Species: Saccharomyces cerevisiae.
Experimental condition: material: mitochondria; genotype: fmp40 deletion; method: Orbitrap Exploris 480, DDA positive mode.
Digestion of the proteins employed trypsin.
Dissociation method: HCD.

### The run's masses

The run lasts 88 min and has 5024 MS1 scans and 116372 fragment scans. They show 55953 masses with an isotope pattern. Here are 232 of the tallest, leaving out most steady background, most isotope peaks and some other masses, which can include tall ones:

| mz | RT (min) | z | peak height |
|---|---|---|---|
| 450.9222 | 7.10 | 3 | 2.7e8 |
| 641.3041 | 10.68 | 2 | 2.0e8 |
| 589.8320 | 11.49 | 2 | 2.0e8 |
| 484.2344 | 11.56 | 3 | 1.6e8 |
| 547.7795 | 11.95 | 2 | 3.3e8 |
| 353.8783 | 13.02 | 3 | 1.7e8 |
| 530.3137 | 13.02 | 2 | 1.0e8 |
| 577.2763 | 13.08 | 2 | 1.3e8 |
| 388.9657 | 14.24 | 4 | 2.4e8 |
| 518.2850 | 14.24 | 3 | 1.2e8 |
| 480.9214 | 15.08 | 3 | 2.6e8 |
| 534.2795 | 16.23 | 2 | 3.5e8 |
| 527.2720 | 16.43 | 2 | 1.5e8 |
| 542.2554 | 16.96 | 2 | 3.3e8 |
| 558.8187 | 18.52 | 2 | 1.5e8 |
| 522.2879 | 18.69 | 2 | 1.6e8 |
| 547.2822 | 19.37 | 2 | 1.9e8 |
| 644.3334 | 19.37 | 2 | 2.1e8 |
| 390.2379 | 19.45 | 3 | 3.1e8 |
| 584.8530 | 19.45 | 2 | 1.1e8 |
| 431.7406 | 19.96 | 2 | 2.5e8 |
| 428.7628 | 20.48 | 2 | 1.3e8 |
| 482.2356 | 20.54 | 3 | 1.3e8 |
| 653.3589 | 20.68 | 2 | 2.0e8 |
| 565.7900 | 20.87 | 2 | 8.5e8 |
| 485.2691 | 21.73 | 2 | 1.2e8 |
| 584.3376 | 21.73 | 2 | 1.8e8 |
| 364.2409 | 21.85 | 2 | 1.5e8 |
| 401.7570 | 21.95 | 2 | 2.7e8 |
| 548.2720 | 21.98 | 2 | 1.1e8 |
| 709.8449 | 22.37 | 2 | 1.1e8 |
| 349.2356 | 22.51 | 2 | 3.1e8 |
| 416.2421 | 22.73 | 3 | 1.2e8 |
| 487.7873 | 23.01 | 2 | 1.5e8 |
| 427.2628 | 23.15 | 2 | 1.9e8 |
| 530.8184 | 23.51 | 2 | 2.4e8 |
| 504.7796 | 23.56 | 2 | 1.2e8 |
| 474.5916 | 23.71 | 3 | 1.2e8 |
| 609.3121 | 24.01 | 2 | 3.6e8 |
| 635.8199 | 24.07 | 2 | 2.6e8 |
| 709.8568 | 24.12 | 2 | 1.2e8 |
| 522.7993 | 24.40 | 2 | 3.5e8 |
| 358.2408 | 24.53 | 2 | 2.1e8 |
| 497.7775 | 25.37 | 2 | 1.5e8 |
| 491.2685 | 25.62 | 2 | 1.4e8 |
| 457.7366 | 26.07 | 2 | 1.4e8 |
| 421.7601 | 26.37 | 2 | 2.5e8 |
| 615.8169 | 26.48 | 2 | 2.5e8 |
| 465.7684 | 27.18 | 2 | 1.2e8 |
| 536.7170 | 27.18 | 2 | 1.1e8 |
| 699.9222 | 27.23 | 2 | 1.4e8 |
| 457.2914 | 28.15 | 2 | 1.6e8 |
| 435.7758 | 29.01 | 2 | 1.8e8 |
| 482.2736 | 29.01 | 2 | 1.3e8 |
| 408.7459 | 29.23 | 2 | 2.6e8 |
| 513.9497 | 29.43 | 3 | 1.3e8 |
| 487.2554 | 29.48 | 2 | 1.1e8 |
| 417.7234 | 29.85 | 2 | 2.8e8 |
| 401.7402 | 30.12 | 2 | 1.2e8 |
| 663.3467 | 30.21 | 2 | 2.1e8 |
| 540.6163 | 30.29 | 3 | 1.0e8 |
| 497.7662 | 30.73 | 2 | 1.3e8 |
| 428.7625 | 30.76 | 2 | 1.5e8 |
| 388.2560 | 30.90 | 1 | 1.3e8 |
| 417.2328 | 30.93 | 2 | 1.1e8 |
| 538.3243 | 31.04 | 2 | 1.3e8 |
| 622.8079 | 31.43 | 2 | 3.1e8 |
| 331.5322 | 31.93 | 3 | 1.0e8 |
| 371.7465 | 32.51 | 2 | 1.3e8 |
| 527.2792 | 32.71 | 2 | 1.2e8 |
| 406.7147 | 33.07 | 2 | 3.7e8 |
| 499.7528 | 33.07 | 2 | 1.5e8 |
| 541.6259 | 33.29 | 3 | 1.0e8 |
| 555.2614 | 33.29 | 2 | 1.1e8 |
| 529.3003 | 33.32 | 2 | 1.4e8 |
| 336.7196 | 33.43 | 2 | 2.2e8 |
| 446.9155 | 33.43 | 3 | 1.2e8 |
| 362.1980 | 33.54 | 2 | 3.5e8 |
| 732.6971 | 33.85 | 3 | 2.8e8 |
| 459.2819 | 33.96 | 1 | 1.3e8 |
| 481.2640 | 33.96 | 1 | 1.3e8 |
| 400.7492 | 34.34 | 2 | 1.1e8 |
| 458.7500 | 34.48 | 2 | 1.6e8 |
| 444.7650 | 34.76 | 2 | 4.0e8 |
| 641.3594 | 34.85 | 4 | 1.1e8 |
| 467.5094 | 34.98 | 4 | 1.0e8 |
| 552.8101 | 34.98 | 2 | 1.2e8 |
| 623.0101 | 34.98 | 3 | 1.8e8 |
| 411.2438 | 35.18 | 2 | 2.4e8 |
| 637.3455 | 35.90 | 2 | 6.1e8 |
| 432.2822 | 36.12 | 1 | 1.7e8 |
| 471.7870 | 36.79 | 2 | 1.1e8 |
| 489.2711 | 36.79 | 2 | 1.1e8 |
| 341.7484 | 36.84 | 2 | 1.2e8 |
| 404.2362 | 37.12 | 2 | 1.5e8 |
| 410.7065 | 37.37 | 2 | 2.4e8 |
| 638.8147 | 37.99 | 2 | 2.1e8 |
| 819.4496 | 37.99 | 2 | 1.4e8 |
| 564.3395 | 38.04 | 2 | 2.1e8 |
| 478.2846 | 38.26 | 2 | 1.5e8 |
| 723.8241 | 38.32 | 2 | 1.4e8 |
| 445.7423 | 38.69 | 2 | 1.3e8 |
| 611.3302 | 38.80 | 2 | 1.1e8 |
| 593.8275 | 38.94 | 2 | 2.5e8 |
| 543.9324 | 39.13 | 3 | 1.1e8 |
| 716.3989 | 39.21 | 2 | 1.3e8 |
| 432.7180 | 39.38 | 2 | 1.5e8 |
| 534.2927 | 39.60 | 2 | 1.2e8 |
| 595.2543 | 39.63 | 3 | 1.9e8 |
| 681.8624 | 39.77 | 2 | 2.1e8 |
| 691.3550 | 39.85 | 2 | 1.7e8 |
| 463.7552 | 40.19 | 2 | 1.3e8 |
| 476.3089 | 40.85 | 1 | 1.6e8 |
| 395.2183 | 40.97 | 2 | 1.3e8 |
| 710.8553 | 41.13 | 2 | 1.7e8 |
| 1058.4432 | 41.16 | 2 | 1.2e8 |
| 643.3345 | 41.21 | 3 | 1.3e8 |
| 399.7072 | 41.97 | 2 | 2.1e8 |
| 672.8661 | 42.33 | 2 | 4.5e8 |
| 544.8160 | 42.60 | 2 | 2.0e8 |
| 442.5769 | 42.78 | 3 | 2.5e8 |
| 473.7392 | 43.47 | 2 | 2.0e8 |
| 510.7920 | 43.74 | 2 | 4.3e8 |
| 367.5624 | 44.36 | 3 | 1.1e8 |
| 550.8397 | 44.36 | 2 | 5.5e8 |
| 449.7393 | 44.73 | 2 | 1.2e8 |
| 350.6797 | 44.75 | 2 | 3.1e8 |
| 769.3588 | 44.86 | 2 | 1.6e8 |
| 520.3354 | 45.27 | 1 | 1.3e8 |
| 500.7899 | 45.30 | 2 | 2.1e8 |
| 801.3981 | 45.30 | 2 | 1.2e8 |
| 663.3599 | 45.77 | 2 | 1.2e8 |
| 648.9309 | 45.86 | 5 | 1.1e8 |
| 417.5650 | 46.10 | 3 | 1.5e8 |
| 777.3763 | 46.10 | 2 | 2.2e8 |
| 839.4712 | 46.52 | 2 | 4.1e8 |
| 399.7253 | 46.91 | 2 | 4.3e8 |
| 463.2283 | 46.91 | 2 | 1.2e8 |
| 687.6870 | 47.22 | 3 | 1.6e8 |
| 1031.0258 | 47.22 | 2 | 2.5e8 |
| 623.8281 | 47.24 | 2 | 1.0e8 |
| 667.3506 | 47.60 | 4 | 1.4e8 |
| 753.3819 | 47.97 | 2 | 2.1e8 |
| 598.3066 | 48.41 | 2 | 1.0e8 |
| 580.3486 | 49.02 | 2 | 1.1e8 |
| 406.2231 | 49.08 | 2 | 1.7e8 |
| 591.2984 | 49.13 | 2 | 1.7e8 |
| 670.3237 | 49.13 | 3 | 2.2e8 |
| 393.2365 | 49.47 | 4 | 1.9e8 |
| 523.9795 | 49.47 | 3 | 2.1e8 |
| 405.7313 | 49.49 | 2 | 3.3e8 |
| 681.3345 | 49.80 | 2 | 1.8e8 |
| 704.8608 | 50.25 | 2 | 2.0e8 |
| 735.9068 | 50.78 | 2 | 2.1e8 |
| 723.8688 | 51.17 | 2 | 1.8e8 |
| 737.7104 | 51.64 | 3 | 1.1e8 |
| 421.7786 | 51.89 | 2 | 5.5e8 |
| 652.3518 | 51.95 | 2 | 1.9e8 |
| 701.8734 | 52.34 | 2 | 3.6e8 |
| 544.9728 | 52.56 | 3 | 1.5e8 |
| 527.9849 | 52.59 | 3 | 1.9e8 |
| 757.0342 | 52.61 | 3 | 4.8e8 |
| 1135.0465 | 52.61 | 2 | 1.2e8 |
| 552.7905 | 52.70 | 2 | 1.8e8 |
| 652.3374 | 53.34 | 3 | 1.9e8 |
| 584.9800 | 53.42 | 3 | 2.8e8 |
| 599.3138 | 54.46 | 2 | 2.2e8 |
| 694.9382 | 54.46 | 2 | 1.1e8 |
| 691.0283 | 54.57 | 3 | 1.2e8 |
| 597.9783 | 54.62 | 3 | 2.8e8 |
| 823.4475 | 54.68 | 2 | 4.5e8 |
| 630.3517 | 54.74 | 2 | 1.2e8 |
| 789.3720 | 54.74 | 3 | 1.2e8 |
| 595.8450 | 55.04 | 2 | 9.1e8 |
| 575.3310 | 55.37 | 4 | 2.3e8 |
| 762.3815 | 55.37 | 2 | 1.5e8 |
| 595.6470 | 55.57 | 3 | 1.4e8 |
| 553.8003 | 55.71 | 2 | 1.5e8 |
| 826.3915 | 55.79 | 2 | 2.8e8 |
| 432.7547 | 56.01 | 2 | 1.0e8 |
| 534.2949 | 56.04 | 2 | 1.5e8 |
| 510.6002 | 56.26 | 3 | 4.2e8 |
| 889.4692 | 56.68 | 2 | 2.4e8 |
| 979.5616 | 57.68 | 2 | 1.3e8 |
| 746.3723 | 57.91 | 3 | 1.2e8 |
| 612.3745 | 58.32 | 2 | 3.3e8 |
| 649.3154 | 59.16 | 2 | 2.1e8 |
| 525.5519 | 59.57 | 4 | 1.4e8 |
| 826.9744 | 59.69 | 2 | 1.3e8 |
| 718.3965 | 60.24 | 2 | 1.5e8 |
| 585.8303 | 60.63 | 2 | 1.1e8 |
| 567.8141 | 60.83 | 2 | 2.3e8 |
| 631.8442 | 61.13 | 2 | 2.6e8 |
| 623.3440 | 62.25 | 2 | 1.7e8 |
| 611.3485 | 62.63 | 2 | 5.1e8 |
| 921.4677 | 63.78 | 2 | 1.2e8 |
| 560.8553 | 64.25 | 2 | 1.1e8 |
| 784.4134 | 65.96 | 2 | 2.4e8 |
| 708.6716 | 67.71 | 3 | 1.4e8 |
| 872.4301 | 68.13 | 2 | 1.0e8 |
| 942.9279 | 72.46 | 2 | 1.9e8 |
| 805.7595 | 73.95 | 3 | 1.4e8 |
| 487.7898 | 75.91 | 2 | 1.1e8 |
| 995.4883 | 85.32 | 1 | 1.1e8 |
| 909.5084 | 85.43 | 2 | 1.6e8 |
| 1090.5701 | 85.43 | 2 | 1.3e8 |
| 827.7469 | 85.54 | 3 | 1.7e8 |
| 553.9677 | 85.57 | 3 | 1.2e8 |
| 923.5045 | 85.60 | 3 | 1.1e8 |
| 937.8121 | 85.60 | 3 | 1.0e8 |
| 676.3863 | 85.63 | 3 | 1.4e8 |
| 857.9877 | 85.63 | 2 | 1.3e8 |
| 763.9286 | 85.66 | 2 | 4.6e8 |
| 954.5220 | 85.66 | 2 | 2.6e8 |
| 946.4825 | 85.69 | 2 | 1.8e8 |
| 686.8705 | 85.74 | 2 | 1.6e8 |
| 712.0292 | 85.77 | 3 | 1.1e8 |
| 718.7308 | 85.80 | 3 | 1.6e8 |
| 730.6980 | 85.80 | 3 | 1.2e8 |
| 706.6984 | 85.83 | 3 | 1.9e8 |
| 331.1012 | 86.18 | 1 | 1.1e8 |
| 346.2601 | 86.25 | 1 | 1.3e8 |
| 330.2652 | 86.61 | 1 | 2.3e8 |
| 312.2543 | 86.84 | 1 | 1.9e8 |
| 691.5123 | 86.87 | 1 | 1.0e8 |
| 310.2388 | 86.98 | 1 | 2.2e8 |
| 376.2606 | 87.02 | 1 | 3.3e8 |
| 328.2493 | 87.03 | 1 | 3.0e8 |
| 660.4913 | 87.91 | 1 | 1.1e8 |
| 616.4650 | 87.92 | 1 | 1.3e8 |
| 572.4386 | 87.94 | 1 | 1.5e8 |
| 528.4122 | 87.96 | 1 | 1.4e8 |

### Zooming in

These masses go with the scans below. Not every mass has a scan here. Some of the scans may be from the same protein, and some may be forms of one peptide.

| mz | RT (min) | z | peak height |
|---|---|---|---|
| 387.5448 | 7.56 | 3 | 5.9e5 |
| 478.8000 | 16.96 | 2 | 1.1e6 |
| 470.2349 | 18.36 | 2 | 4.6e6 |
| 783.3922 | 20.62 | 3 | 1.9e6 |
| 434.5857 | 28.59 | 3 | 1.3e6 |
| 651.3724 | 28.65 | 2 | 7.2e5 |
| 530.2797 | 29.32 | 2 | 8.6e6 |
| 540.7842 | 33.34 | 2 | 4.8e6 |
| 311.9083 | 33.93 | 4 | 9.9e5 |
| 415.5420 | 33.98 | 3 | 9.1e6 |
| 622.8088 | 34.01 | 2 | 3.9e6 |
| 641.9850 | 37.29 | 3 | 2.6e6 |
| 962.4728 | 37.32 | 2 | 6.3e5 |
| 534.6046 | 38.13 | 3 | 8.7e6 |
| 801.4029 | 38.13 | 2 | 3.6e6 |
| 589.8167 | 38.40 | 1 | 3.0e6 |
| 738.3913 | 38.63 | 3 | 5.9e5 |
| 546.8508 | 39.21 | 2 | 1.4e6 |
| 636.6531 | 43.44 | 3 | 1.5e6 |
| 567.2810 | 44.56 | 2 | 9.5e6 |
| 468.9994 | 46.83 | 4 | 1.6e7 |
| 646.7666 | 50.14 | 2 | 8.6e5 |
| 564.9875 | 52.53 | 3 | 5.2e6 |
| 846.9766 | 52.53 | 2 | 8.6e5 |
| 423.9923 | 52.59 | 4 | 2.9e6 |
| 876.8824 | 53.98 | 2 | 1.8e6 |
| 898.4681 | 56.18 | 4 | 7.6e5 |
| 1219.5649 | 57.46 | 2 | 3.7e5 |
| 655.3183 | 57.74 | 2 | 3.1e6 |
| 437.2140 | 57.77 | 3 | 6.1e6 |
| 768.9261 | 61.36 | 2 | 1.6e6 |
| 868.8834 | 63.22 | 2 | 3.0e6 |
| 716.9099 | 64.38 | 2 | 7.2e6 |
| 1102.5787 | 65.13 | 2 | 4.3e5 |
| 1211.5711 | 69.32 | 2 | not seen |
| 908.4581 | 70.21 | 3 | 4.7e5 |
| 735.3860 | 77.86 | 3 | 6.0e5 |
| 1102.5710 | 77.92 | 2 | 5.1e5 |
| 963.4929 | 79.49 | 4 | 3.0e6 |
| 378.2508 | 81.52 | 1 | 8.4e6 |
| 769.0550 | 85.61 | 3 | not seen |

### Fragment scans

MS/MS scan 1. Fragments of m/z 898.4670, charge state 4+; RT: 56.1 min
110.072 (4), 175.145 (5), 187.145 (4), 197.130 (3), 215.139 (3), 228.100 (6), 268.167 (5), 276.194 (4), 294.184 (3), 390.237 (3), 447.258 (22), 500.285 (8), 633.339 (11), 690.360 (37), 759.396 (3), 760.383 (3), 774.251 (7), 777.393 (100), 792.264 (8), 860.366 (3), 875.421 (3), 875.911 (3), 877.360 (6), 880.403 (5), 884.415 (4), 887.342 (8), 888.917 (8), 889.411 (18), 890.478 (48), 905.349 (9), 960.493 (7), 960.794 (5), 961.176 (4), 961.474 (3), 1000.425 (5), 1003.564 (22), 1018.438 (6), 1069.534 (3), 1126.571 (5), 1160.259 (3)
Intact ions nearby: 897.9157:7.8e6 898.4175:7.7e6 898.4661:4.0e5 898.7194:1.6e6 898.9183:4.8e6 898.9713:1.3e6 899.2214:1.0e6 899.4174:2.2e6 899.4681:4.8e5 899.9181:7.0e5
Interpretation: LTAVDLVHSQTGAEHLHIDRDDKNNVFSIAFK
Match confidence: 60%
Source protein: Presequence protease, mitochondrial (CYM1, P32898), if the peptide is right
Labelled peaks: imm. H (110.072) | a2 (187.145) | b2-H2O (197.130) | b2 (215.139) | b3-H2O (268.167) | y2 (294.184) | int. VFSI (447.258) | y11-NH3(2+) (633.339) | y12-H2O(2+) (690.360) | y13(2+) (777.393) | b26(3+) (960.493) | y28(3+) (1069.534)

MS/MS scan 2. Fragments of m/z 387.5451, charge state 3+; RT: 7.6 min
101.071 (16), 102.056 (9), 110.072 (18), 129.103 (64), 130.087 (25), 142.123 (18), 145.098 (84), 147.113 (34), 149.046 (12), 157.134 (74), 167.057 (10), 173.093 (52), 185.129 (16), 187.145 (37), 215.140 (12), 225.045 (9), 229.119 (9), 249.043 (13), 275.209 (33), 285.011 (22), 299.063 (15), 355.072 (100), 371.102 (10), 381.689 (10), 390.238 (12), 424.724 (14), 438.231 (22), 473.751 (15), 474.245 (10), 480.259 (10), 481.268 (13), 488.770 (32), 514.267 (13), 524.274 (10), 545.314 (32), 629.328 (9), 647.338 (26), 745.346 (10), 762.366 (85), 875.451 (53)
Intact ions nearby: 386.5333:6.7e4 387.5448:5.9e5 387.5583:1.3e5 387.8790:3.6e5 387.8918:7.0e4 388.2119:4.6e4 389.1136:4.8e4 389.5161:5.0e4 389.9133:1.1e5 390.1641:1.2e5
Interpretation: ITALDEQDKK
Match confidence: 99%
Source protein: Presequence protease, mitochondrial (CYM1, P32898)
Labelled peaks: imm. Q (101.071) | imm. E (102.056) | y1-H2O (129.103) | y1-NH3 (130.087) | y1 (147.113) | a2 (187.145) | b2 (215.140) | y2 (275.209) | y6(2+) (381.689) | y3 (390.238) | y7(2+) (438.231) | y8(2+) (473.751) | y9(2+) (524.274) | y5-H2O (629.328) | y5 (647.338) | y6-NH3 (745.346) | y6 (762.366) | y7 (875.451)

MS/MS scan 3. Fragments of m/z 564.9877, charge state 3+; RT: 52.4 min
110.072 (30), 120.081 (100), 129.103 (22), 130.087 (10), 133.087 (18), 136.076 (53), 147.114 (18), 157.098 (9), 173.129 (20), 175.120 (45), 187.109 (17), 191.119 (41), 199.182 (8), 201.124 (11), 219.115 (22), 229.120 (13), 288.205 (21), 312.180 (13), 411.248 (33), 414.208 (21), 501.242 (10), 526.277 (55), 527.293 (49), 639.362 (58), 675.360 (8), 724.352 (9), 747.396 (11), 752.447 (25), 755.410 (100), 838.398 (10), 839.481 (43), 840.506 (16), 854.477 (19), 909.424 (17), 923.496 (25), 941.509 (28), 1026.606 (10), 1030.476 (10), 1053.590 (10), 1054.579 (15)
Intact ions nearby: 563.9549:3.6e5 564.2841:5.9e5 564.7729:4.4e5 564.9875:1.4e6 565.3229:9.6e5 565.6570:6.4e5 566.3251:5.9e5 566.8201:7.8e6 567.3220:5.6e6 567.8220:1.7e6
Interpretation: REQLLDVSLLDVHR
Match confidence: 99%
Source protein: Presequence protease, mitochondrial (CYM1, P32898)
Labelled peaks: imm. H (110.072) | int. SL-CO (173.129) | y1 (175.120) | int. VS (187.109) | int. SL (201.124) | int. LD (229.120) | y2 (312.180) | y3 (411.248) | b3 (414.208) | y4 (526.277) | b4 (527.293) | y5 (639.362) | y6 (752.447) | b6 (755.410) | y7 (839.481) | b7 (854.477) | b8-H2O (923.496) | b8 (941.509)

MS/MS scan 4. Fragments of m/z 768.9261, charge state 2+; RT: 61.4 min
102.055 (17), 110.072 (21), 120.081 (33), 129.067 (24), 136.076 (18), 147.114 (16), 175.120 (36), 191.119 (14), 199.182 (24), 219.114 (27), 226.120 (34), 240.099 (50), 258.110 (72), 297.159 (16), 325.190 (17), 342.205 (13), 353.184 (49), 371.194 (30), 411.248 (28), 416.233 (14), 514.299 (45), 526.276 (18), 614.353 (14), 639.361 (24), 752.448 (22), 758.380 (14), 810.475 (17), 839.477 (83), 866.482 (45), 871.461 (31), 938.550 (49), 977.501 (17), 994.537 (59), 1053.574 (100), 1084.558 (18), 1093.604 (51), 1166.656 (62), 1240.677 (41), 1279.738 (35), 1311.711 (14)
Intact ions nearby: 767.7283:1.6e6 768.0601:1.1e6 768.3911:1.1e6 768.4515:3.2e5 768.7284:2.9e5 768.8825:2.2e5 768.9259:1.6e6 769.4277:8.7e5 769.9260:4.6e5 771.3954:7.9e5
Relative to scan 3, the neutral mass is about 156.10 Da lighter. Shared peaks include that scan's y1, y3, y4, y5, y6 and y7. Shifted by that mass: scan 3's b3 to 258.110 (b2 here), b4 to 371.194 (b3 here).
Interpretation: EQLLDVSLLDVHR
Match confidence: 99%
Source protein: Presequence protease, mitochondrial (CYM1, P32898)
Labelled peaks: a1 (102.055) | imm. H (110.072) | y1 (175.120) | b2-H2O (240.099) | b2 (258.110) | int. LLD (342.205) | b3-H2O (353.184) | b3 (371.194) | y3 (411.248) | y4 (526.276) | y5 (639.361) | y6 (752.448) | y7 (839.477) | y8 (938.550) | y9 (1053.574) | y10 (1166.656) | y11 (1279.738)
Further peaks fit a co-eluting peptide: GPAAFVQGTTATIFR [z=2] - b3 (226.120) | b4 (297.159) | y8 (866.482) | y9 (994.537) | y10 (1093.604) | y11 (1240.677) | y12 (1311.711)

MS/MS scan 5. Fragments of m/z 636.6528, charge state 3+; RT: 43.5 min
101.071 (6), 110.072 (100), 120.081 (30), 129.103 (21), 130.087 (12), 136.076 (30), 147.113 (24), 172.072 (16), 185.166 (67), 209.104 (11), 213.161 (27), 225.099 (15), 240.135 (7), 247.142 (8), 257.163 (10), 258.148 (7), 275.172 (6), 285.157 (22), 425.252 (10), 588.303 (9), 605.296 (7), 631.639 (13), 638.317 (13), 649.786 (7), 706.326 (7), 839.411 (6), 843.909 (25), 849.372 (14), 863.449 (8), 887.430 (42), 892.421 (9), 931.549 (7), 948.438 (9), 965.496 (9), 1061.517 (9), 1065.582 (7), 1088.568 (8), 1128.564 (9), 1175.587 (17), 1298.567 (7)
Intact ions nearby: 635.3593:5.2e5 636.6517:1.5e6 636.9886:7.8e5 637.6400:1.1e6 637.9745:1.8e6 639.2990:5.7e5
Interpretation: VLGNLLM(ox)DGHSSVMYQK
Match confidence: 60%
Lower-ranked matches: VLGNLLMDGHSSVM(ox)YQK (prob. 30%)
The doubt is over which residue is modified.
Source protein: Presequence protease, mitochondrial (CYM1, P32898)
Labelled peaks (best match): imm. Q (101.071) | imm. H (110.072) | y1-H2O (129.103) | y1-NH3 (130.087) | imm. Y (136.076) | y1 (147.113) | int. GN (172.072) | a2 (185.166) | b2 (213.161) | int. HS (225.099) | y2-H2O (257.163) | y2-NH3 (258.148) | y2 (275.172) | int. LGN (285.157) | y11(2+) (649.786) | y12(2+) (706.326) | y15-H2O(2+) (839.411) | y11 (1298.567)

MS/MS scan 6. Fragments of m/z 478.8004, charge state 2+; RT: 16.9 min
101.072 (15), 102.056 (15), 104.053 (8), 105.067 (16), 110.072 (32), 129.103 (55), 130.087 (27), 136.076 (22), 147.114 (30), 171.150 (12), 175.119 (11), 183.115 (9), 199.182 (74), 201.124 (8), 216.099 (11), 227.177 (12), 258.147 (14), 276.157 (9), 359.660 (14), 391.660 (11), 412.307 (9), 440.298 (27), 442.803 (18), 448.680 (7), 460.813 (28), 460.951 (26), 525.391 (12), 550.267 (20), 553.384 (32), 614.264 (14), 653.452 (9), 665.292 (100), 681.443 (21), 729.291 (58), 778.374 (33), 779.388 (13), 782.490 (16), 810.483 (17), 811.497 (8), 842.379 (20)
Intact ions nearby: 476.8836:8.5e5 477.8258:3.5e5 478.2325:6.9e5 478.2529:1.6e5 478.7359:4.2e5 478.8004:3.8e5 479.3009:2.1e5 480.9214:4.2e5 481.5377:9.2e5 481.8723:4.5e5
Interpretation: RGILLQEK
Match confidence: 99%
Source protein: Presequence protease, mitochondrial (CYM1, P32898)
Labelled peaks: imm. Q (101.072) | imm. E (102.056) | y1-H2O (129.103) | y1-NH3 (130.087) | y1 (147.114) | y2-H2O (258.147) | y2 (276.157) | a4 (412.307) | b4 (440.298) | a5 (525.391) | b5 (553.384) | a6 (653.452) | b6 (681.443) | y7-H2O (782.490) | b7 (810.483)

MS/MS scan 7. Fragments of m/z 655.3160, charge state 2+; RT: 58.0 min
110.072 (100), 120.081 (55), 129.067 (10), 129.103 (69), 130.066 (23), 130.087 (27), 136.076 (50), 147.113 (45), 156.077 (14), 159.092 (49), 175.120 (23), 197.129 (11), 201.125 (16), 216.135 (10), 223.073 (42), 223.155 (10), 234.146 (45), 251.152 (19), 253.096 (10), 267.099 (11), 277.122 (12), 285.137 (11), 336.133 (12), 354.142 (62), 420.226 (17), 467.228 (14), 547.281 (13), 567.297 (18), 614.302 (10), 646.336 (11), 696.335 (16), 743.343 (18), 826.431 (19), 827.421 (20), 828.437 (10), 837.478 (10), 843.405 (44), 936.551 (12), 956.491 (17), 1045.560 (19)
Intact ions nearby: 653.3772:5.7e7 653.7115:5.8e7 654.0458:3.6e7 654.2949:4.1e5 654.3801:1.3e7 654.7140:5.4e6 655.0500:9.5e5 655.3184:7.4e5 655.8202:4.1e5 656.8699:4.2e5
Interpretation: TDHIFEFWSK
Match confidence: 99%
Source protein: Presequence protease, mitochondrial (CYM1, P32898)
Labelled peaks: imm. H (110.072) | imm. F (120.081) | y1-H2O (129.103) | y1-NH3 (130.087) | y1 (147.113) | imm. W (159.092) | y2-H2O (216.135) | int. HI-CO (223.155) | y2 (234.146) | int. HI (251.152) | int. DH (253.096) | b3-H2O (336.133) | b3 (354.142) | y3 (420.226) | b4 (467.228) | y8(2+) (547.281) | y4 (567.297) | b5 (614.302) | y5 (696.335) | b6 (743.343) | y6 (843.405) | y7 (956.491)

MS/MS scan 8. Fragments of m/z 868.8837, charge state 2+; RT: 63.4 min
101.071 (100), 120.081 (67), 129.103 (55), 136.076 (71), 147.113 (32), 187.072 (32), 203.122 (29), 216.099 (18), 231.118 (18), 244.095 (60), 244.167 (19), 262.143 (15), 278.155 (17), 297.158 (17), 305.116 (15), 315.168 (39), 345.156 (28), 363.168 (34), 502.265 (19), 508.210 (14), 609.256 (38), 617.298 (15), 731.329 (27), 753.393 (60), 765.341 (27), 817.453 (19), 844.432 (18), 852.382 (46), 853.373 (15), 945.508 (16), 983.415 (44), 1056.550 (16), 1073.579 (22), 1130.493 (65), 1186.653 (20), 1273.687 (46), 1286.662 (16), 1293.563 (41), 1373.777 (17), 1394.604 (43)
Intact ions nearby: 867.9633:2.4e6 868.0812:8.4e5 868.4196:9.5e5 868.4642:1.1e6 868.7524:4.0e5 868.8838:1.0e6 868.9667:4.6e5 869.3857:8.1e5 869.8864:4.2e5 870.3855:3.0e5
Interpretation: GEGVTYFMSGVTDDMK
Match confidence: 99%
Source protein: Presequence protease, mitochondrial (CYM1, P32898)
Labelled peaks: imm. F (120.081) | y1-H2O (129.103) | imm. Y (136.076) | y1 (147.113) | b2 (187.072) | a3 (216.099) | b3 (244.095) | y2 (278.155) | y4 (508.210) | y5 (609.256) | y7 (765.341) | y8 (852.382) | y9 (983.415) | y10 (1130.493) | y11 (1293.563) | y12 (1394.604)

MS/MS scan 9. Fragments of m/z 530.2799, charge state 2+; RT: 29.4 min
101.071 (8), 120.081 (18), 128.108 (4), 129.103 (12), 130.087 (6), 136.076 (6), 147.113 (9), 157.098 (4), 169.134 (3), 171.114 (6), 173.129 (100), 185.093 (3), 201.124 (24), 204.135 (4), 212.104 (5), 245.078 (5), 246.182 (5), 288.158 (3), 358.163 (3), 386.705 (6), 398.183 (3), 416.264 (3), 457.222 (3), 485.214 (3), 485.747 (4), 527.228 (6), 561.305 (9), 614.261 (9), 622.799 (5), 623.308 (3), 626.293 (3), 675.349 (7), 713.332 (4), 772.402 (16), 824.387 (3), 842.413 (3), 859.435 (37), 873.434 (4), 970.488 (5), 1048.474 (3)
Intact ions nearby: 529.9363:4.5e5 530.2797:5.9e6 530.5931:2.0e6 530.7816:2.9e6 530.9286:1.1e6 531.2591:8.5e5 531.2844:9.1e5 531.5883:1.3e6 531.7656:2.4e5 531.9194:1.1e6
Interpretation: TVSPNWEVK
Match confidence: 99%
Source protein: Presequence protease, mitochondrial (CYM1, P32898)
Labelled peaks: y1-H2O (129.103) | y1-NH3 (130.087) | y1 (147.113) | int. SP-CO (157.098) | a2 (173.129) | int. SP (185.093) | b2 (201.124) | int. PN (212.104) | y2 (246.182) | b3 (288.158) | y6(2+) (386.705) | int. PNW (398.183) | int. SPNW (485.214) | int. PNWE (527.228) | y4 (561.305) | int. PNWEV (626.293) | y5 (675.349) | y6 (772.402) | y7-NH3 (842.413) | y7 (859.435)

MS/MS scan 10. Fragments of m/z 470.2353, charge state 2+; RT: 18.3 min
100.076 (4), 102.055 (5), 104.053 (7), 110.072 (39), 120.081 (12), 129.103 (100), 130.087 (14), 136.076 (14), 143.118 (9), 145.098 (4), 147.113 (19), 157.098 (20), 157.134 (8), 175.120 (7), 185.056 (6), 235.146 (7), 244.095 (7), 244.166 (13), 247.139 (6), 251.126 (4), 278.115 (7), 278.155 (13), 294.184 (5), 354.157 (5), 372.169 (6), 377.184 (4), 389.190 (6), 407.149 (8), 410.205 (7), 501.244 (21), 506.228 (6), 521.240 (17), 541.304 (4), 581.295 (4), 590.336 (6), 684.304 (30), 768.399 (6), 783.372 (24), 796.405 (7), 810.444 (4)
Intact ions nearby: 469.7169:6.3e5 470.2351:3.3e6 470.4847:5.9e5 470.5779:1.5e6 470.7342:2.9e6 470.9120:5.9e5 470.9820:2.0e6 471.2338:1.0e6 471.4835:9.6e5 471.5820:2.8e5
Interpretation: GVVYNEMK
Match confidence: 99%
Source protein: Presequence protease, mitochondrial (CYM1, P32898)
Labelled peaks: imm. E (102.055) | imm. M (104.053) | a2 (129.103) | y1-NH3 (130.087) | imm. Y (136.076) | y1 (147.113) | b2 (157.098) | int. NE (244.095) | int. YN (278.115) | y2 (278.155) | int. VYN (377.184) | y3-H2O (389.190) | int. VYNE (506.228) | y4 (521.240) | y5 (684.304) | y6 (783.372)

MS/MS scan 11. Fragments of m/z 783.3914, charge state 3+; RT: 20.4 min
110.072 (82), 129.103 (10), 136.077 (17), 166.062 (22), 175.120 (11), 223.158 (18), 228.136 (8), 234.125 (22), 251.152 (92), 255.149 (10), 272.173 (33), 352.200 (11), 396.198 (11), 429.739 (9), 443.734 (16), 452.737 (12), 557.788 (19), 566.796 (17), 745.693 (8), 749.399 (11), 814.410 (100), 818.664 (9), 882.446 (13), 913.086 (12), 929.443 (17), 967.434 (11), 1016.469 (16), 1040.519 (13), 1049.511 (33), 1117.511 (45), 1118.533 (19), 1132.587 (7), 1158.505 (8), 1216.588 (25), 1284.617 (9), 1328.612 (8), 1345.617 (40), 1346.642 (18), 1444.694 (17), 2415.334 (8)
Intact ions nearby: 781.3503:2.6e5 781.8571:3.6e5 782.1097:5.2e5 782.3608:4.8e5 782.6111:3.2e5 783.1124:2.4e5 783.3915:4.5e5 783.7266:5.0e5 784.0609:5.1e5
Interpretation: LHTGGISTHVEVTSDPNTTEPR
Match confidence: 99%
Source protein: Presequence protease, mitochondrial (CYM1, P32898)
Labelled peaks: imm. H (110.072) | y1 (175.120) | a2 (223.158) | int. GGI (228.136) | b2 (251.152) | y2-NH3 (255.149) | y2 (272.173) | b3 (352.200) | b9-H2O(2+) (443.734) | b9(2+) (452.737) | b11-H2O(2+) (557.788) | b11(2+) (566.796) | y21(3+) (745.693) | b8-H2O (749.399) | y7 (814.410) | y8 (929.443) | y9 (1016.469) | y20-H2O(2+) (1040.519) | y20(2+) (1049.511) | y10 (1117.511) | b11 (1132.587) | y11 (1216.588) | y12-NH3 (1328.612) | y12 (1345.617) | y13 (1444.694)

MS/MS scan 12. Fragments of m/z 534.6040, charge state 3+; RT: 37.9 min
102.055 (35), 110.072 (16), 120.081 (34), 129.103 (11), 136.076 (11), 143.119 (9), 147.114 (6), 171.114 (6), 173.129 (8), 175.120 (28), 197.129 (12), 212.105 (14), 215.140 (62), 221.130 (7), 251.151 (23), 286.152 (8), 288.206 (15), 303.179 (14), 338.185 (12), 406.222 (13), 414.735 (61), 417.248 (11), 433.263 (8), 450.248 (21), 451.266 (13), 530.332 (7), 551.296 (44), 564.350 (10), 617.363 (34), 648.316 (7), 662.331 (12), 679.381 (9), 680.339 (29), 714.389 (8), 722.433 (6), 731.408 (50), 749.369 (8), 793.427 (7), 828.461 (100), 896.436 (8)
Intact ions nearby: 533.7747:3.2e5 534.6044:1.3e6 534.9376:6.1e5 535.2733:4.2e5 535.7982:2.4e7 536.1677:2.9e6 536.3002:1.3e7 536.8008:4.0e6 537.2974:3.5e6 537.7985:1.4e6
Interpretation: LHSLLDNEETFQR
Match confidence: 99%
Source protein: Presequence protease, mitochondrial (CYM1, P32898)
Labelled peaks: imm. E (102.055) | imm. H (110.072) | imm. F (120.081) | y1 (175.120) | b2 (251.151) | y2-NH3 (286.152) | y2 (303.179) | b3 (338.185) | y3 (450.248) | b4 (451.266) | y4 (551.296) | b5 (564.350) | y5-H2O (662.331) | b6 (679.381) | y5 (680.339) | b7 (793.427)

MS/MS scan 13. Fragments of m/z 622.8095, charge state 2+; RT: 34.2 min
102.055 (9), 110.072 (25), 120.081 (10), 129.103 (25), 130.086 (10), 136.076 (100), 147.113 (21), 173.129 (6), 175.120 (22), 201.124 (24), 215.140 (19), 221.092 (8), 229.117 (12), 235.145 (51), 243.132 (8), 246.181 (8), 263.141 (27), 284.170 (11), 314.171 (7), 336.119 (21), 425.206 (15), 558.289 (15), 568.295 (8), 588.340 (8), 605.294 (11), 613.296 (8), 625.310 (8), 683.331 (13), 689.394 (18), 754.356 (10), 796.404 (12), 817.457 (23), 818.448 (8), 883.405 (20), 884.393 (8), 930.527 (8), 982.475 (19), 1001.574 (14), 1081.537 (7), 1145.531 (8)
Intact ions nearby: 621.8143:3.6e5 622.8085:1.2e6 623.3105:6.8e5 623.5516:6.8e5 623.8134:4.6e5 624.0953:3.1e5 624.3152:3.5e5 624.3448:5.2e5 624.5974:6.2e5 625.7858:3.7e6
Interpretation: YGDLLDFHHK
Match confidence: 99%
Source protein: Presequence protease, mitochondrial (CYM1, P32898)
Labelled peaks: imm. H (110.072) | imm. F (120.081) | y1-H2O (129.103) | y1-NH3 (130.086) | imm. Y (136.076) | y1 (147.113) | b2 (221.092) | y2 (284.170) | b3 (336.119) | y4 (568.295) | y5 (683.331) | y6 (796.404) | y9 (1081.537)
Further peaks fit a co-eluting peptide: VYVEESIYDK [z=2] - b2 (263.141) | y6 (754.356) | y7 (883.405) | y8 (982.475) | y9 (1145.531)

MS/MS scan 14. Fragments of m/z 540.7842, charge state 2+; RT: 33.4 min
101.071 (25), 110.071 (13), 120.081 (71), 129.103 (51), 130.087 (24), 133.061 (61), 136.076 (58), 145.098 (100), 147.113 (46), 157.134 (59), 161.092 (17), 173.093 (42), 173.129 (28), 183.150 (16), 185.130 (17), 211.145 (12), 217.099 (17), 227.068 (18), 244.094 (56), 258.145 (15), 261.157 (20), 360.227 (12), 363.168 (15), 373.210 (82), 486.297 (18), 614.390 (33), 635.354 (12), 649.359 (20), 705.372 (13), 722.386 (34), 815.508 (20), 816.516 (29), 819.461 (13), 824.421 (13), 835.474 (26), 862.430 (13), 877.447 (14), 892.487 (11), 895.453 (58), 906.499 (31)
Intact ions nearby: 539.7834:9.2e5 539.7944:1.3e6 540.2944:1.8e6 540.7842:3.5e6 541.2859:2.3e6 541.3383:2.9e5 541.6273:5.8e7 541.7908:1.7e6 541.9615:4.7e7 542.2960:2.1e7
Interpretation: TSDYPLIGSK
Match confidence: 90%
Source protein: Presequence protease, mitochondrial (CYM1, P32898)
Labelled peaks: y1-H2O (129.103) | y1-NH3 (130.087) | imm. Y (136.076) | y1 (147.113) | a2 (161.092) | y6 (614.390) | y8 (892.487)

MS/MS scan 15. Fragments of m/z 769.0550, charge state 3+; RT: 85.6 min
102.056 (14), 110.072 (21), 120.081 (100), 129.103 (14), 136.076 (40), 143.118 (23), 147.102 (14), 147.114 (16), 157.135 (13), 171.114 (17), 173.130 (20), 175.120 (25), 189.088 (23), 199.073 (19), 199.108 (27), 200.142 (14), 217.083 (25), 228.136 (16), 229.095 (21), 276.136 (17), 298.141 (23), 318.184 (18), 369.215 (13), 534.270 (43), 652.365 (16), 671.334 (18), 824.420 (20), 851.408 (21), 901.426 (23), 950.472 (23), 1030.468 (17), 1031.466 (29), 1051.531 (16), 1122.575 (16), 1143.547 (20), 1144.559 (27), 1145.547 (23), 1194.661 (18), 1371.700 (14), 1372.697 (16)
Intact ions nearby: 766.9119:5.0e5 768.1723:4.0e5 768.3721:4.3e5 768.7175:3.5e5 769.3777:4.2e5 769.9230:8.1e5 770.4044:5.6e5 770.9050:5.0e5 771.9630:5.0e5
Interpretation: DTVNNIFQNLLETEHPFDR with an M+3 precursor
Match confidence: 80%
Source protein: Presequence protease, mitochondrial (CYM1, P32898), if the peptide is right
Labelled peaks: imm. E (102.056) | imm. H (110.072) | imm. F (120.081) | y1 (175.120) | a2 (189.088) | b2-H2O (199.073) | b2 (217.083) | b3-H2O (298.141) | y4 (534.270) | y5 (671.334) | y7 (901.426) | y8 (1030.468) | y8 M+1 (1031.466) | y9 (1143.547) | y9 M+1 (1144.559)

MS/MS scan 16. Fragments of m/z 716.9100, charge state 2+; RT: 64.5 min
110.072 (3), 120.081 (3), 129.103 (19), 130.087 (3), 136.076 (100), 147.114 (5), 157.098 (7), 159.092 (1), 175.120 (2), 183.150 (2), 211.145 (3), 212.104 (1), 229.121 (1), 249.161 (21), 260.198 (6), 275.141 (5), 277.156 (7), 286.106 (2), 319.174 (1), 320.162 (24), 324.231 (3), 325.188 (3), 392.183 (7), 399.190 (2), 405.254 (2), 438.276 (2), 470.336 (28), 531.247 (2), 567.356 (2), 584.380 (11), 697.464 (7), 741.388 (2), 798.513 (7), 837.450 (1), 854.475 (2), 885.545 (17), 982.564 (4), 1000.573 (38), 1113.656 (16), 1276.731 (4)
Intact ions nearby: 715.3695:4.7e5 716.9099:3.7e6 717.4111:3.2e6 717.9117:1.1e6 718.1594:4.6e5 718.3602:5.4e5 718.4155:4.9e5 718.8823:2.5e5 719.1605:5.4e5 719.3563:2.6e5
Interpretation: GVYLDSTLNPLLK
Match confidence: 99%
Source protein: Presequence protease, mitochondrial (CYM1, P32898)
Labelled peaks: a2 (129.103) | y1-NH3 (130.087) | imm. Y (136.076) | y1 (147.114) | b2 (157.098) | int. PL-CO (183.150) | int. PL (211.145) | int. NP (212.104) | int. LD (229.121) | int. YL-CO (249.161) | y2 (260.198) | int. YL (277.156) | b3 (320.162) | int. PLL (324.231) | int. LNP (325.188) | int. YLD (392.183) | int. LNPL (438.276) | y4 (470.336) | y5-NH3 (567.356) | y5 (584.380) | y6 (697.464) | y7 (798.513) | y8 (885.545) | y9-H2O (982.564) | y9 (1000.573) | y10 (1113.656) | y11 (1276.731)

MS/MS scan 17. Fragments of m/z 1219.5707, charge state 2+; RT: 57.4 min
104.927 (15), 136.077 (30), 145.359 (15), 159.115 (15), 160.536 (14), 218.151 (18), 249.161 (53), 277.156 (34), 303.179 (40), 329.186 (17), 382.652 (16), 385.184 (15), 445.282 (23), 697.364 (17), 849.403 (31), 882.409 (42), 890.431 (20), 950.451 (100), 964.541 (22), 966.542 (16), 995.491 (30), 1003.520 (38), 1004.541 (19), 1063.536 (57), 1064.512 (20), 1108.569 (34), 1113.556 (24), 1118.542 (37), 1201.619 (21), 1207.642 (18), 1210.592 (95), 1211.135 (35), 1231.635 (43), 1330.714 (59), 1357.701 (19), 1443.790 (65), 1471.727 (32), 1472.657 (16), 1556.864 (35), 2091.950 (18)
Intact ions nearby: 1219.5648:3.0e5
Interpretation: YIVDTNNM(ox)NFFITSDSDVQAK
Match confidence: 90%
Source protein: Presequence protease, mitochondrial (CYM1, P32898)
Labelled peaks: imm. Y (136.077) | y2 (218.151) | a2 (249.161) | b2 (277.156) | y3-NH3 (329.186) | y4 (445.282) | y8 (849.403) | y9 (950.451) | y10 (1063.536) | y11 (1210.592) | y13 (1471.727)

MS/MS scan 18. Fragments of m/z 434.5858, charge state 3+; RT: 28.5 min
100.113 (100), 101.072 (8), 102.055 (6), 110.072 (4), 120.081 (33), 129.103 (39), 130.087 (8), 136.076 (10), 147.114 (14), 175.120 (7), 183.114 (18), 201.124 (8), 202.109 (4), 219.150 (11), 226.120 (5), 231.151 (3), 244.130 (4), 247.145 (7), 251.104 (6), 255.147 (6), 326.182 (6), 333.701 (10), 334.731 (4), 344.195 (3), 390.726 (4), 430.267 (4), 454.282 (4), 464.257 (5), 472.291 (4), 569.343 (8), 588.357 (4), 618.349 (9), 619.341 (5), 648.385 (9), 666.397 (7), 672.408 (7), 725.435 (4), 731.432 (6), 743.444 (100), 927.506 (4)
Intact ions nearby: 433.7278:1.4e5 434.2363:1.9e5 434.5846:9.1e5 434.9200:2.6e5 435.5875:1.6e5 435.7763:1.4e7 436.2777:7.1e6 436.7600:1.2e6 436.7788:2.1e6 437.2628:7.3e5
Interpretation: EVVDKLTELQK
Match confidence: 90%
Source protein: Presequence protease, mitochondrial (CYM1, P32898)
Labelled peaks: imm. Q (101.072) | a1 (102.055) | y1-H2O (129.103) | y1-NH3 (130.087) | y1 (147.114) | a2 (201.124) | y7(2+) (430.267) | y5 (618.349) | y6 (731.432)

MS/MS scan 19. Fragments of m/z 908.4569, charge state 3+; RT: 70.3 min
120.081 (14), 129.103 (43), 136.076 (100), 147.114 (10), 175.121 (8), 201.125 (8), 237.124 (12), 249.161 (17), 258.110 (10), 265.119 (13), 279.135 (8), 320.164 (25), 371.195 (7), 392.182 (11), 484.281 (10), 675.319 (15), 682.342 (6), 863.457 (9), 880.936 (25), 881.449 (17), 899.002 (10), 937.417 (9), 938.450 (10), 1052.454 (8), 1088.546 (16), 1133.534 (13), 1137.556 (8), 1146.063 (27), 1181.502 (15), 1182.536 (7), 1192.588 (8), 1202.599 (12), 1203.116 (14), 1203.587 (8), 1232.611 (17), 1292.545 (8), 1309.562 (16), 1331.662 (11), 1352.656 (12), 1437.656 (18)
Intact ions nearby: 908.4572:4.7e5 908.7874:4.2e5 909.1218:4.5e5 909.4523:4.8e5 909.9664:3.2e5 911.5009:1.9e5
Interpretation: GVYLDSTLNPLLKQEDFDQEGWR
Match confidence: 99%
Source protein: Presequence protease, mitochondrial (CYM1, P32898)
Labelled peaks: imm. F (120.081) | a2 (129.103) | imm. Y (136.076) | y1 (175.121) | int. QE (258.110) | b3 (320.164) | int. YLD (392.182) | y5 (675.319) | y14(2+) (880.936) | y7 (937.417) | y8 (1052.454) | y18(2+) (1088.546) | y19-NH3(2+) (1137.556) | y19(2+) (1146.063) | y9 (1181.502) | y20(2+) (1202.599) | y10-NH3 (1292.545) | y10 (1309.562) | y11 (1437.656)

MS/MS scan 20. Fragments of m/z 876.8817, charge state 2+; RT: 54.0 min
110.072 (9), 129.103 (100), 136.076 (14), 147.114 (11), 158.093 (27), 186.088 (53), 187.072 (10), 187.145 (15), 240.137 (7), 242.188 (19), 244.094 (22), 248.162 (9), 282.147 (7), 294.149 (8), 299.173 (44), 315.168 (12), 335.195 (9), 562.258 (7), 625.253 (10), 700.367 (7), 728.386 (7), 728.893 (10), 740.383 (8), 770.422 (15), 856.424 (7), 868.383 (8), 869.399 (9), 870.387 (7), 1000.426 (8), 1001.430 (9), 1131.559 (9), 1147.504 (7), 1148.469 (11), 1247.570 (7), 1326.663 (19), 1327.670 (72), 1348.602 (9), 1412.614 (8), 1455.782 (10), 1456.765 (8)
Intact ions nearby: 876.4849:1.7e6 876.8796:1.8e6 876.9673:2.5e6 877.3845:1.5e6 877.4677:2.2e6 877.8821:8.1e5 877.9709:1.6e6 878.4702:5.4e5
Against scan 8, this peptide measures about 16.00 Da heavier. Recurring here: that scan's b2, b3 and y1. Moved by the same mass: that scan's y2 to 294.149, y5 to 625.253, y8 to 868.383.
Interpretation: GEGVTYFMSGVTDDM(ox)K
Match confidence: 90%
Source protein: Presequence protease, mitochondrial (CYM1, P32898)
Labelled peaks: y1-H2O (129.103) | imm. Y (136.076) | y1 (147.114) | b2 (187.072) | b3 (244.094) | y2 (294.149) | y5 (625.253) | y8 (868.383)

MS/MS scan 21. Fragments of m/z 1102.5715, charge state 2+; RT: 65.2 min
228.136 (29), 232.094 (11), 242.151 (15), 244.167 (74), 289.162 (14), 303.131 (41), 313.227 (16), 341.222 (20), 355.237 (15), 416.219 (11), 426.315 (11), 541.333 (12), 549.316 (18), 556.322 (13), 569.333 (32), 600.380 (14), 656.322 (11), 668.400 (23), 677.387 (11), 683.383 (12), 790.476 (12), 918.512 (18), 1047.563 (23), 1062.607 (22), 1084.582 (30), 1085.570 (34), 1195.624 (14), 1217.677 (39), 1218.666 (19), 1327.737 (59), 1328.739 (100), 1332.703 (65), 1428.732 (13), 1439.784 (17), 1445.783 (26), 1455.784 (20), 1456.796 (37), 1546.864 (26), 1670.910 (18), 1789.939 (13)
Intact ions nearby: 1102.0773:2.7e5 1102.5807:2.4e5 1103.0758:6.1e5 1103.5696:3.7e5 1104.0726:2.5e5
Interpretation: SSGAINETLNGIEQLQFINR
Match confidence: 90%
Source protein: Presequence protease, mitochondrial (CYM1, P32898)
Labelled peaks: b3 (232.094) | y2 (289.162) | b4 (303.131) | b5 (416.219) | y4 (549.316) | y7 (918.512) | y8 (1047.563) | y10 (1217.677)

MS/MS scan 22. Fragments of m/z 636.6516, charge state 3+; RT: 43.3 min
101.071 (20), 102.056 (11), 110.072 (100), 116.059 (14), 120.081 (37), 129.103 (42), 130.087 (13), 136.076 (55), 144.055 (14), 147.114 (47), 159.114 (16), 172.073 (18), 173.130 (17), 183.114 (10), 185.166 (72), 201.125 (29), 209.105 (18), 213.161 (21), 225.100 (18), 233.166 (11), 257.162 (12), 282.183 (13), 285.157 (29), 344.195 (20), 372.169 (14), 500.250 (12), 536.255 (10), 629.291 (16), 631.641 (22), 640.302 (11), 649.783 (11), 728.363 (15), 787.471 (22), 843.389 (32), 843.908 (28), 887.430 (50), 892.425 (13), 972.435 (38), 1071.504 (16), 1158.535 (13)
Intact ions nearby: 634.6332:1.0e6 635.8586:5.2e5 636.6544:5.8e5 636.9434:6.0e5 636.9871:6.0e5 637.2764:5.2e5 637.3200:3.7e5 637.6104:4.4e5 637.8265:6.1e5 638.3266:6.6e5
Interpretation: VLGNLLM(ox)DGHSSVMYQK
Match confidence: 40%
Lower-ranked matches: VLGNLLMDGHSSVM(ox)YQK (prob. 20%)
The doubt is over which residue is modified.
Source protein: Presequence protease, mitochondrial (CYM1, P32898), if the peptide is right
Labelled peaks (best match): imm. Q (101.071) | imm. H (110.072) | y1-H2O (129.103) | y1-NH3 (130.087) | imm. Y (136.076) | y1 (147.114) | a2 (185.166) | b2 (213.161) | y2-H2O (257.162) | int. LGN (285.157) | y11(2+) (649.783)

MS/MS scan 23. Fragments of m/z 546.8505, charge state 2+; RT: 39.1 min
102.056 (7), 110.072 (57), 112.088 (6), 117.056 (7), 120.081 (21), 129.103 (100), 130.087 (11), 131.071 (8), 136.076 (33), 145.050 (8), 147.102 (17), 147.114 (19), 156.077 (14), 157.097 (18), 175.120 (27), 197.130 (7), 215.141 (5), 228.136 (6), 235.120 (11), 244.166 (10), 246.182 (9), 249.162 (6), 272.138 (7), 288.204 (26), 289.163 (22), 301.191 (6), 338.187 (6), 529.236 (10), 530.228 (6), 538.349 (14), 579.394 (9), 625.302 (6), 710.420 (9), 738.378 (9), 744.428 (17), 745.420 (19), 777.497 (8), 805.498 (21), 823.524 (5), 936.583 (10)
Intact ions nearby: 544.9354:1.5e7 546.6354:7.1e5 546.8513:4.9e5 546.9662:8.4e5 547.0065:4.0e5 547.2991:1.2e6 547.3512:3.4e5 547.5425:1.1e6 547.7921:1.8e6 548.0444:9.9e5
Interpretation: RILPVPELR
Match confidence: 99%
Source protein: Presequence protease, mitochondrial (CYM1, P32898)
Labelled peaks: imm. E (102.056) | imm. R-NH3 (112.088) | y1 (175.120) | y2 (288.204) | b5 (579.394) | y6 (710.420) | a7 (777.497) | b7 (805.498) | y8 (936.583)

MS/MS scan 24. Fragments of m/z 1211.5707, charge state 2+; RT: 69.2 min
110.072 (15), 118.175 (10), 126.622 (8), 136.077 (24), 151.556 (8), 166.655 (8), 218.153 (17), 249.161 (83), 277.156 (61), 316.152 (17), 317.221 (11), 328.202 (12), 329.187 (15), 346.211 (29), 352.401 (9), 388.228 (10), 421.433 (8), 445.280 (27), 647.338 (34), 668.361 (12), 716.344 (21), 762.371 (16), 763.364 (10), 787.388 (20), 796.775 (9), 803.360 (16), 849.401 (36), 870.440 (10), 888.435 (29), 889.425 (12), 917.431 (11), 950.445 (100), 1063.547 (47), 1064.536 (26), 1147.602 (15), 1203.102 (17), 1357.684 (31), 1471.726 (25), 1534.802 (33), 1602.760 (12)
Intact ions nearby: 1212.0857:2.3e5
Compared with scan 17, the neutral mass is about 16.00 Da lighter. The peaks in common include that scan's b2, y2, y4, y8, y9, y10 and y13.
Interpretation: YIVDTNNMNFFITSDSDVQAK
Match confidence: 99%
Source protein: Presequence protease, mitochondrial (CYM1, P32898)
Labelled peaks: imm. Y (136.077) | y2 (218.153) | a2 (249.161) | b2 (277.156) | int. VDT (316.152) | y3-H2O (328.202) | y3-NH3 (329.187) | y3 (346.211) | y4 (445.280) | y6 (647.338) | y7 (762.371) | b7-NH3 (803.360) | y8 (849.401) | y9 (950.445) | y10 (1063.547) | y12 (1357.684) | y13 (1471.726) | y14 (1602.760)

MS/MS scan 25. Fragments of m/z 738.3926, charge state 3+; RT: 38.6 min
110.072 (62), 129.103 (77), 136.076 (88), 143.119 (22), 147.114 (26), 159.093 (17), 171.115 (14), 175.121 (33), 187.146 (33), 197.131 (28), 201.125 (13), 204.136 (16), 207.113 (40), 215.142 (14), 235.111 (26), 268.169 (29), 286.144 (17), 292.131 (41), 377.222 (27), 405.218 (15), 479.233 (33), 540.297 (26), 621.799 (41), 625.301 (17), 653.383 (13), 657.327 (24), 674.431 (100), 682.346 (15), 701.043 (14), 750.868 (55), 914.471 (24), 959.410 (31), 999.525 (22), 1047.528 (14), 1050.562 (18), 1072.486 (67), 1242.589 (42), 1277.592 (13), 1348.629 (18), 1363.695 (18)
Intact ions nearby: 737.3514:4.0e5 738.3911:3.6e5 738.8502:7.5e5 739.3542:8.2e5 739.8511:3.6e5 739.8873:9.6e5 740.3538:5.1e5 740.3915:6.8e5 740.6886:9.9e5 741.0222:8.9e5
Interpretation: LTAVDLVHSQTGAEHLHIDR with an M+1 precursor
Match confidence: 90%
Source protein: Presequence protease, mitochondrial (CYM1, P32898)
Labelled peaks: imm. H (110.072) | y1 (175.121) | a2 (187.146) | b2-H2O (197.131) | b2 (215.142) | b3-H2O (268.169) | int. AVD (286.144) | y4 (540.297) | y5 (653.383) | y12(2+) (682.346) | y13(2+) (750.868) | y16(2+) (914.471) | y18(2+) (999.525) | y9 (1047.528) | y12 (1363.695)

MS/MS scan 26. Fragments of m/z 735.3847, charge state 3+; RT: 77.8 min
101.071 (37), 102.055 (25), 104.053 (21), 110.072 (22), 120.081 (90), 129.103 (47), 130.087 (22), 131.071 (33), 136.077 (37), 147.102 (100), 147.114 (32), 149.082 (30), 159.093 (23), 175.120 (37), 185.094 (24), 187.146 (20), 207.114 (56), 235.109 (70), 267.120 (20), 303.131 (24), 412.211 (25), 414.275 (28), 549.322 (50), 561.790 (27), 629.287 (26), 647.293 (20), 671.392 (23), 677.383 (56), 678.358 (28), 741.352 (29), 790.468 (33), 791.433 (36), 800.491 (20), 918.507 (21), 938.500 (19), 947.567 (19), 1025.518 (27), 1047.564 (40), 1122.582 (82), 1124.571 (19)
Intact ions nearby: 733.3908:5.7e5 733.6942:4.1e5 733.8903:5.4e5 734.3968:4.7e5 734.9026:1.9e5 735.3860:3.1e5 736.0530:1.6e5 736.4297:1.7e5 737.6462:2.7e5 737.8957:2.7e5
Same neutral mass as scan 21, at another charge, but 13 min later. Shared peaks include scan 21's b4, y4, y7 and y8.
Interpretation: SSGAINETLNGIEQLQFINR
Match confidence: 90%
Source protein: Presequence protease, mitochondrial (CYM1, P32898)
Labelled peaks: imm. Q (101.071) | imm. E (102.055) | imm. F (120.081) | y1 (175.120) | b4 (303.131) | y4 (549.322) | y5 (677.383) | y6 (790.468) | y7 (918.507) | y8 (1047.564)

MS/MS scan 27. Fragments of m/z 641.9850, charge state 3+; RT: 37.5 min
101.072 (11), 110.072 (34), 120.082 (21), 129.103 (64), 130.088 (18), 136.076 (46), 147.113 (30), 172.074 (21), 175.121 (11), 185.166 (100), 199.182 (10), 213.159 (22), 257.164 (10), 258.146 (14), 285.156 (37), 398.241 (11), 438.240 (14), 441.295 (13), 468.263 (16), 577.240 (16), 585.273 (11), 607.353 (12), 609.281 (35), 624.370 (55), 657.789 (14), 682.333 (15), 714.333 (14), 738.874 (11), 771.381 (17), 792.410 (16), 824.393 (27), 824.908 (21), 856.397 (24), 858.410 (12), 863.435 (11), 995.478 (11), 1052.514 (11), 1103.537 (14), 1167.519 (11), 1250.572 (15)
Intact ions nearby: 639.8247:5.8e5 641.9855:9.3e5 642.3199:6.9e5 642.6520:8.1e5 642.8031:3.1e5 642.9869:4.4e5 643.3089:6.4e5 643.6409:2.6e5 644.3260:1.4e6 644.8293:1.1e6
Interpretation: VLGNLLM(ox)DGHSSVM(ox)YQK
Match confidence: 99%
Source protein: Presequence protease, mitochondrial (CYM1, P32898)
Labelled peaks: imm. Q (101.072) | imm. H (110.072) | y1-H2O (129.103) | y1-NH3 (130.088) | imm. Y (136.076) | y1 (147.113) | int. GN (172.074) | a2 (185.166) | b2 (213.159) | y2-H2O (257.164) | y2-NH3 (258.146) | int. LGN (285.156) | int. LGNL (398.241) | y3 (438.240) | y4 (585.273) | y11(2+) (657.789) | y12(2+) (714.333) | y6 (771.381) | y15(2+) (856.397) | y7 (858.410) | y8 (995.478) | y10 (1167.519)

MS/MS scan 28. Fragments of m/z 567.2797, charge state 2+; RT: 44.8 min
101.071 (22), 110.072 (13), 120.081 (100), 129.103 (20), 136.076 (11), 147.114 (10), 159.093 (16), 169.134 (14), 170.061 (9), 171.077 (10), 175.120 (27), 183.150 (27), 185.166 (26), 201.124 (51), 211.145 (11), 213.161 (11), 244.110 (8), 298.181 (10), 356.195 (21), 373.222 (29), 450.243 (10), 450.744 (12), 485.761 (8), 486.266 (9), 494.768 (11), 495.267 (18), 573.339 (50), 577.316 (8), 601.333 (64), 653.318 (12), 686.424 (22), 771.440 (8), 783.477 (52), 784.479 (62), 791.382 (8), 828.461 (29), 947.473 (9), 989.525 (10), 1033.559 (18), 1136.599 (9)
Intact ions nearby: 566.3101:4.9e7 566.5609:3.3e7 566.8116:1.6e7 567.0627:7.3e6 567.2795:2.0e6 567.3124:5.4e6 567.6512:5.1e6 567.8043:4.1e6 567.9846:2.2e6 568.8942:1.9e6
Interpretation: WGVTDLDEAK
Match confidence: 90%
Source protein: Presequence protease, mitochondrial (CYM1, P32898)
Labelled peaks: y1-H2O (129.103) | y1 (147.114) | imm. W (159.093) | y2-NH3 (201.124) | b2 (244.110) | y7 (791.382) | y9 (947.473)

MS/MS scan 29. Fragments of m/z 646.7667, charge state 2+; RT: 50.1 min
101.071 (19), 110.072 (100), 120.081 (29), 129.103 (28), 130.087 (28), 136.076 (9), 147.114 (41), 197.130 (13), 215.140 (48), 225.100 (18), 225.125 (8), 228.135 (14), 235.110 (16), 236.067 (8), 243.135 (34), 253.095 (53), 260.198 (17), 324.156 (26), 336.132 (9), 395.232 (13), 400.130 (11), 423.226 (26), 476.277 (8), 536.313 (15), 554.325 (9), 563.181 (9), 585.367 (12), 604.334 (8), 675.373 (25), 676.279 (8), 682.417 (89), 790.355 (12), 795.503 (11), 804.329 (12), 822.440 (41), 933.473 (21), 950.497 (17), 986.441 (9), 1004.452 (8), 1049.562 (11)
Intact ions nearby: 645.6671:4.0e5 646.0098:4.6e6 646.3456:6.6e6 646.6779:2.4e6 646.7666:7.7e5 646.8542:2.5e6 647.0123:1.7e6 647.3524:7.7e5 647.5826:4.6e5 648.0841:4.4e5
Interpretation: (pyro)-QEDFDQEGWR
Match confidence: 60%
Source protein: Presequence protease, mitochondrial (CYM1, P32898), if the peptide is right
Labelled peaks: imm. Q (101.071) | imm. F (120.081) | y6 (790.355)
Further peaks fit a co-eluting peptide: DHM(ox)YLQLSHLPPEVLK [z=3] - y1 (147.114) | b2 (253.095) | y2 (260.198) | b3 (400.130) | b5 (676.279) | y6 (682.417) | b6 (804.329) | b8 (1004.452)

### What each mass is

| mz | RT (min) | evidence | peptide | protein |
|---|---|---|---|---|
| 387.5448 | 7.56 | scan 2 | ITALDEQDKK | CYM1 |
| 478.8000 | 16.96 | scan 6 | RGILLQEK | CYM1 |
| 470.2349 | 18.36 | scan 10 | GVVYNEMK | CYM1 |
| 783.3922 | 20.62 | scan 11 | LHTGGISTHVEVTSDPNTTEPR | CYM1 |
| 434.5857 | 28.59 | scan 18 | EVVDKLTELQK | CYM1 |
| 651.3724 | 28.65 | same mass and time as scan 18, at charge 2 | EVVDKLTELQK | CYM1 |
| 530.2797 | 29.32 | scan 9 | TVSPNWEVK | CYM1 |
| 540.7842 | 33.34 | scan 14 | TSDYPLIGSK | CYM1 |
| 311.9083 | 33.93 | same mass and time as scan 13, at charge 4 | YGDLLDFHHK | CYM1 |
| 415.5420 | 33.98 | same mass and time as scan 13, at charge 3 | YGDLLDFHHK | CYM1 |
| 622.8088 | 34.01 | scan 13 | YGDLLDFHHK | CYM1 |
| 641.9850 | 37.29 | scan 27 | VLGNLLM(ox)DGHSSVM(ox)YQK | CYM1 |
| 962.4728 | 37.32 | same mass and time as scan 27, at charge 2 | VLGNLLM(ox)DGHSSVM(ox)YQK | CYM1 |
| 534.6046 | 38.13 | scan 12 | LHSLLDNEETFQR | CYM1 |
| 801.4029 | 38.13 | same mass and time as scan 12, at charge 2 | LHSLLDNEETFQR | CYM1 |
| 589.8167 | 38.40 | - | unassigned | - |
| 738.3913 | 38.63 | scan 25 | LTAVDLVHSQTGAEHLHIDR with an M+1 precursor | CYM1 |
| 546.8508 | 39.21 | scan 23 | RILPVPELR | CYM1 |
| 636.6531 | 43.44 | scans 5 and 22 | VLGNLLM(ox)DGHSSVMYQK (site uncertain) | CYM1 |
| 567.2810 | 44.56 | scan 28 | WGVTDLDEAK | CYM1 |
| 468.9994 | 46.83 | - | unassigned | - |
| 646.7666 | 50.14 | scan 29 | (pyro)-QEDFDQEGWR (uncertain) | CYM1, if the peptide is right |
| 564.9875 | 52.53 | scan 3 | REQLLDVSLLDVHR | CYM1 |
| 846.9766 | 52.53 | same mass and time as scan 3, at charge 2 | REQLLDVSLLDVHR | CYM1 |
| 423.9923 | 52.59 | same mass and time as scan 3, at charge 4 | REQLLDVSLLDVHR | CYM1 |
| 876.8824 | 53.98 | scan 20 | GEGVTYFMSGVTDDM(ox)K | CYM1 |
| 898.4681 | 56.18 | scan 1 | LTAVDLVHSQTGAEHLHIDRDDKNNVFSIAFK (uncertain) | CYM1, if the peptide is right |
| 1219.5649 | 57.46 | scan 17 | YIVDTNNM(ox)NFFITSDSDVQAK | CYM1 |
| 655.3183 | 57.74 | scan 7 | TDHIFEFWSK | CYM1 |
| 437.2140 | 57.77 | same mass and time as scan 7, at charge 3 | TDHIFEFWSK | CYM1 |
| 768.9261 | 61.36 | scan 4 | EQLLDVSLLDVHR | CYM1 |
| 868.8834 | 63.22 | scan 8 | GEGVTYFMSGVTDDMK | CYM1 |
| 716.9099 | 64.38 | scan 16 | GVYLDSTLNPLLK | CYM1 |
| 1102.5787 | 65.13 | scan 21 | SSGAINETLNGIEQLQFINR | CYM1 |
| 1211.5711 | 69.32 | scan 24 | YIVDTNNMNFFITSDSDVQAK | CYM1 |
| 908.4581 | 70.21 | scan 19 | GVYLDSTLNPLLKQEDFDQEGWR | CYM1 |
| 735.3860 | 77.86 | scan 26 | SSGAINETLNGIEQLQFINR | CYM1 |
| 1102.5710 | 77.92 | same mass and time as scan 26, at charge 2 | SSGAINETLNGIEQLQFINR | CYM1 |
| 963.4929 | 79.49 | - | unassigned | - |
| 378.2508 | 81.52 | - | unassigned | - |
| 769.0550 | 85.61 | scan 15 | DTVNNIFQNLLETEHPFDR with an M+3 precursor (uncertain) | CYM1, if the peptide is right |

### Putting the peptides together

- Scans 2, 3, 4, 5, 6, 7, 8, 9, 10, 11, 12, 13, 14, 16, 17, 18, 19, 20, 21, 23, 24, 25, 26, 27 and 28: 21 peptides of Presequence protease, mitochondrial (CYM1, P32898). These scans cover residues 33-61, 141-163, 180-187, 224-233, 323-339, 501-510, 515-522, 612-633, 647-656, 703-767, 792-801, 899-908, 923-938, 942-955 and 979-987 of its 989 residues. Scans 1, 15, 22 and 29 may belong here too.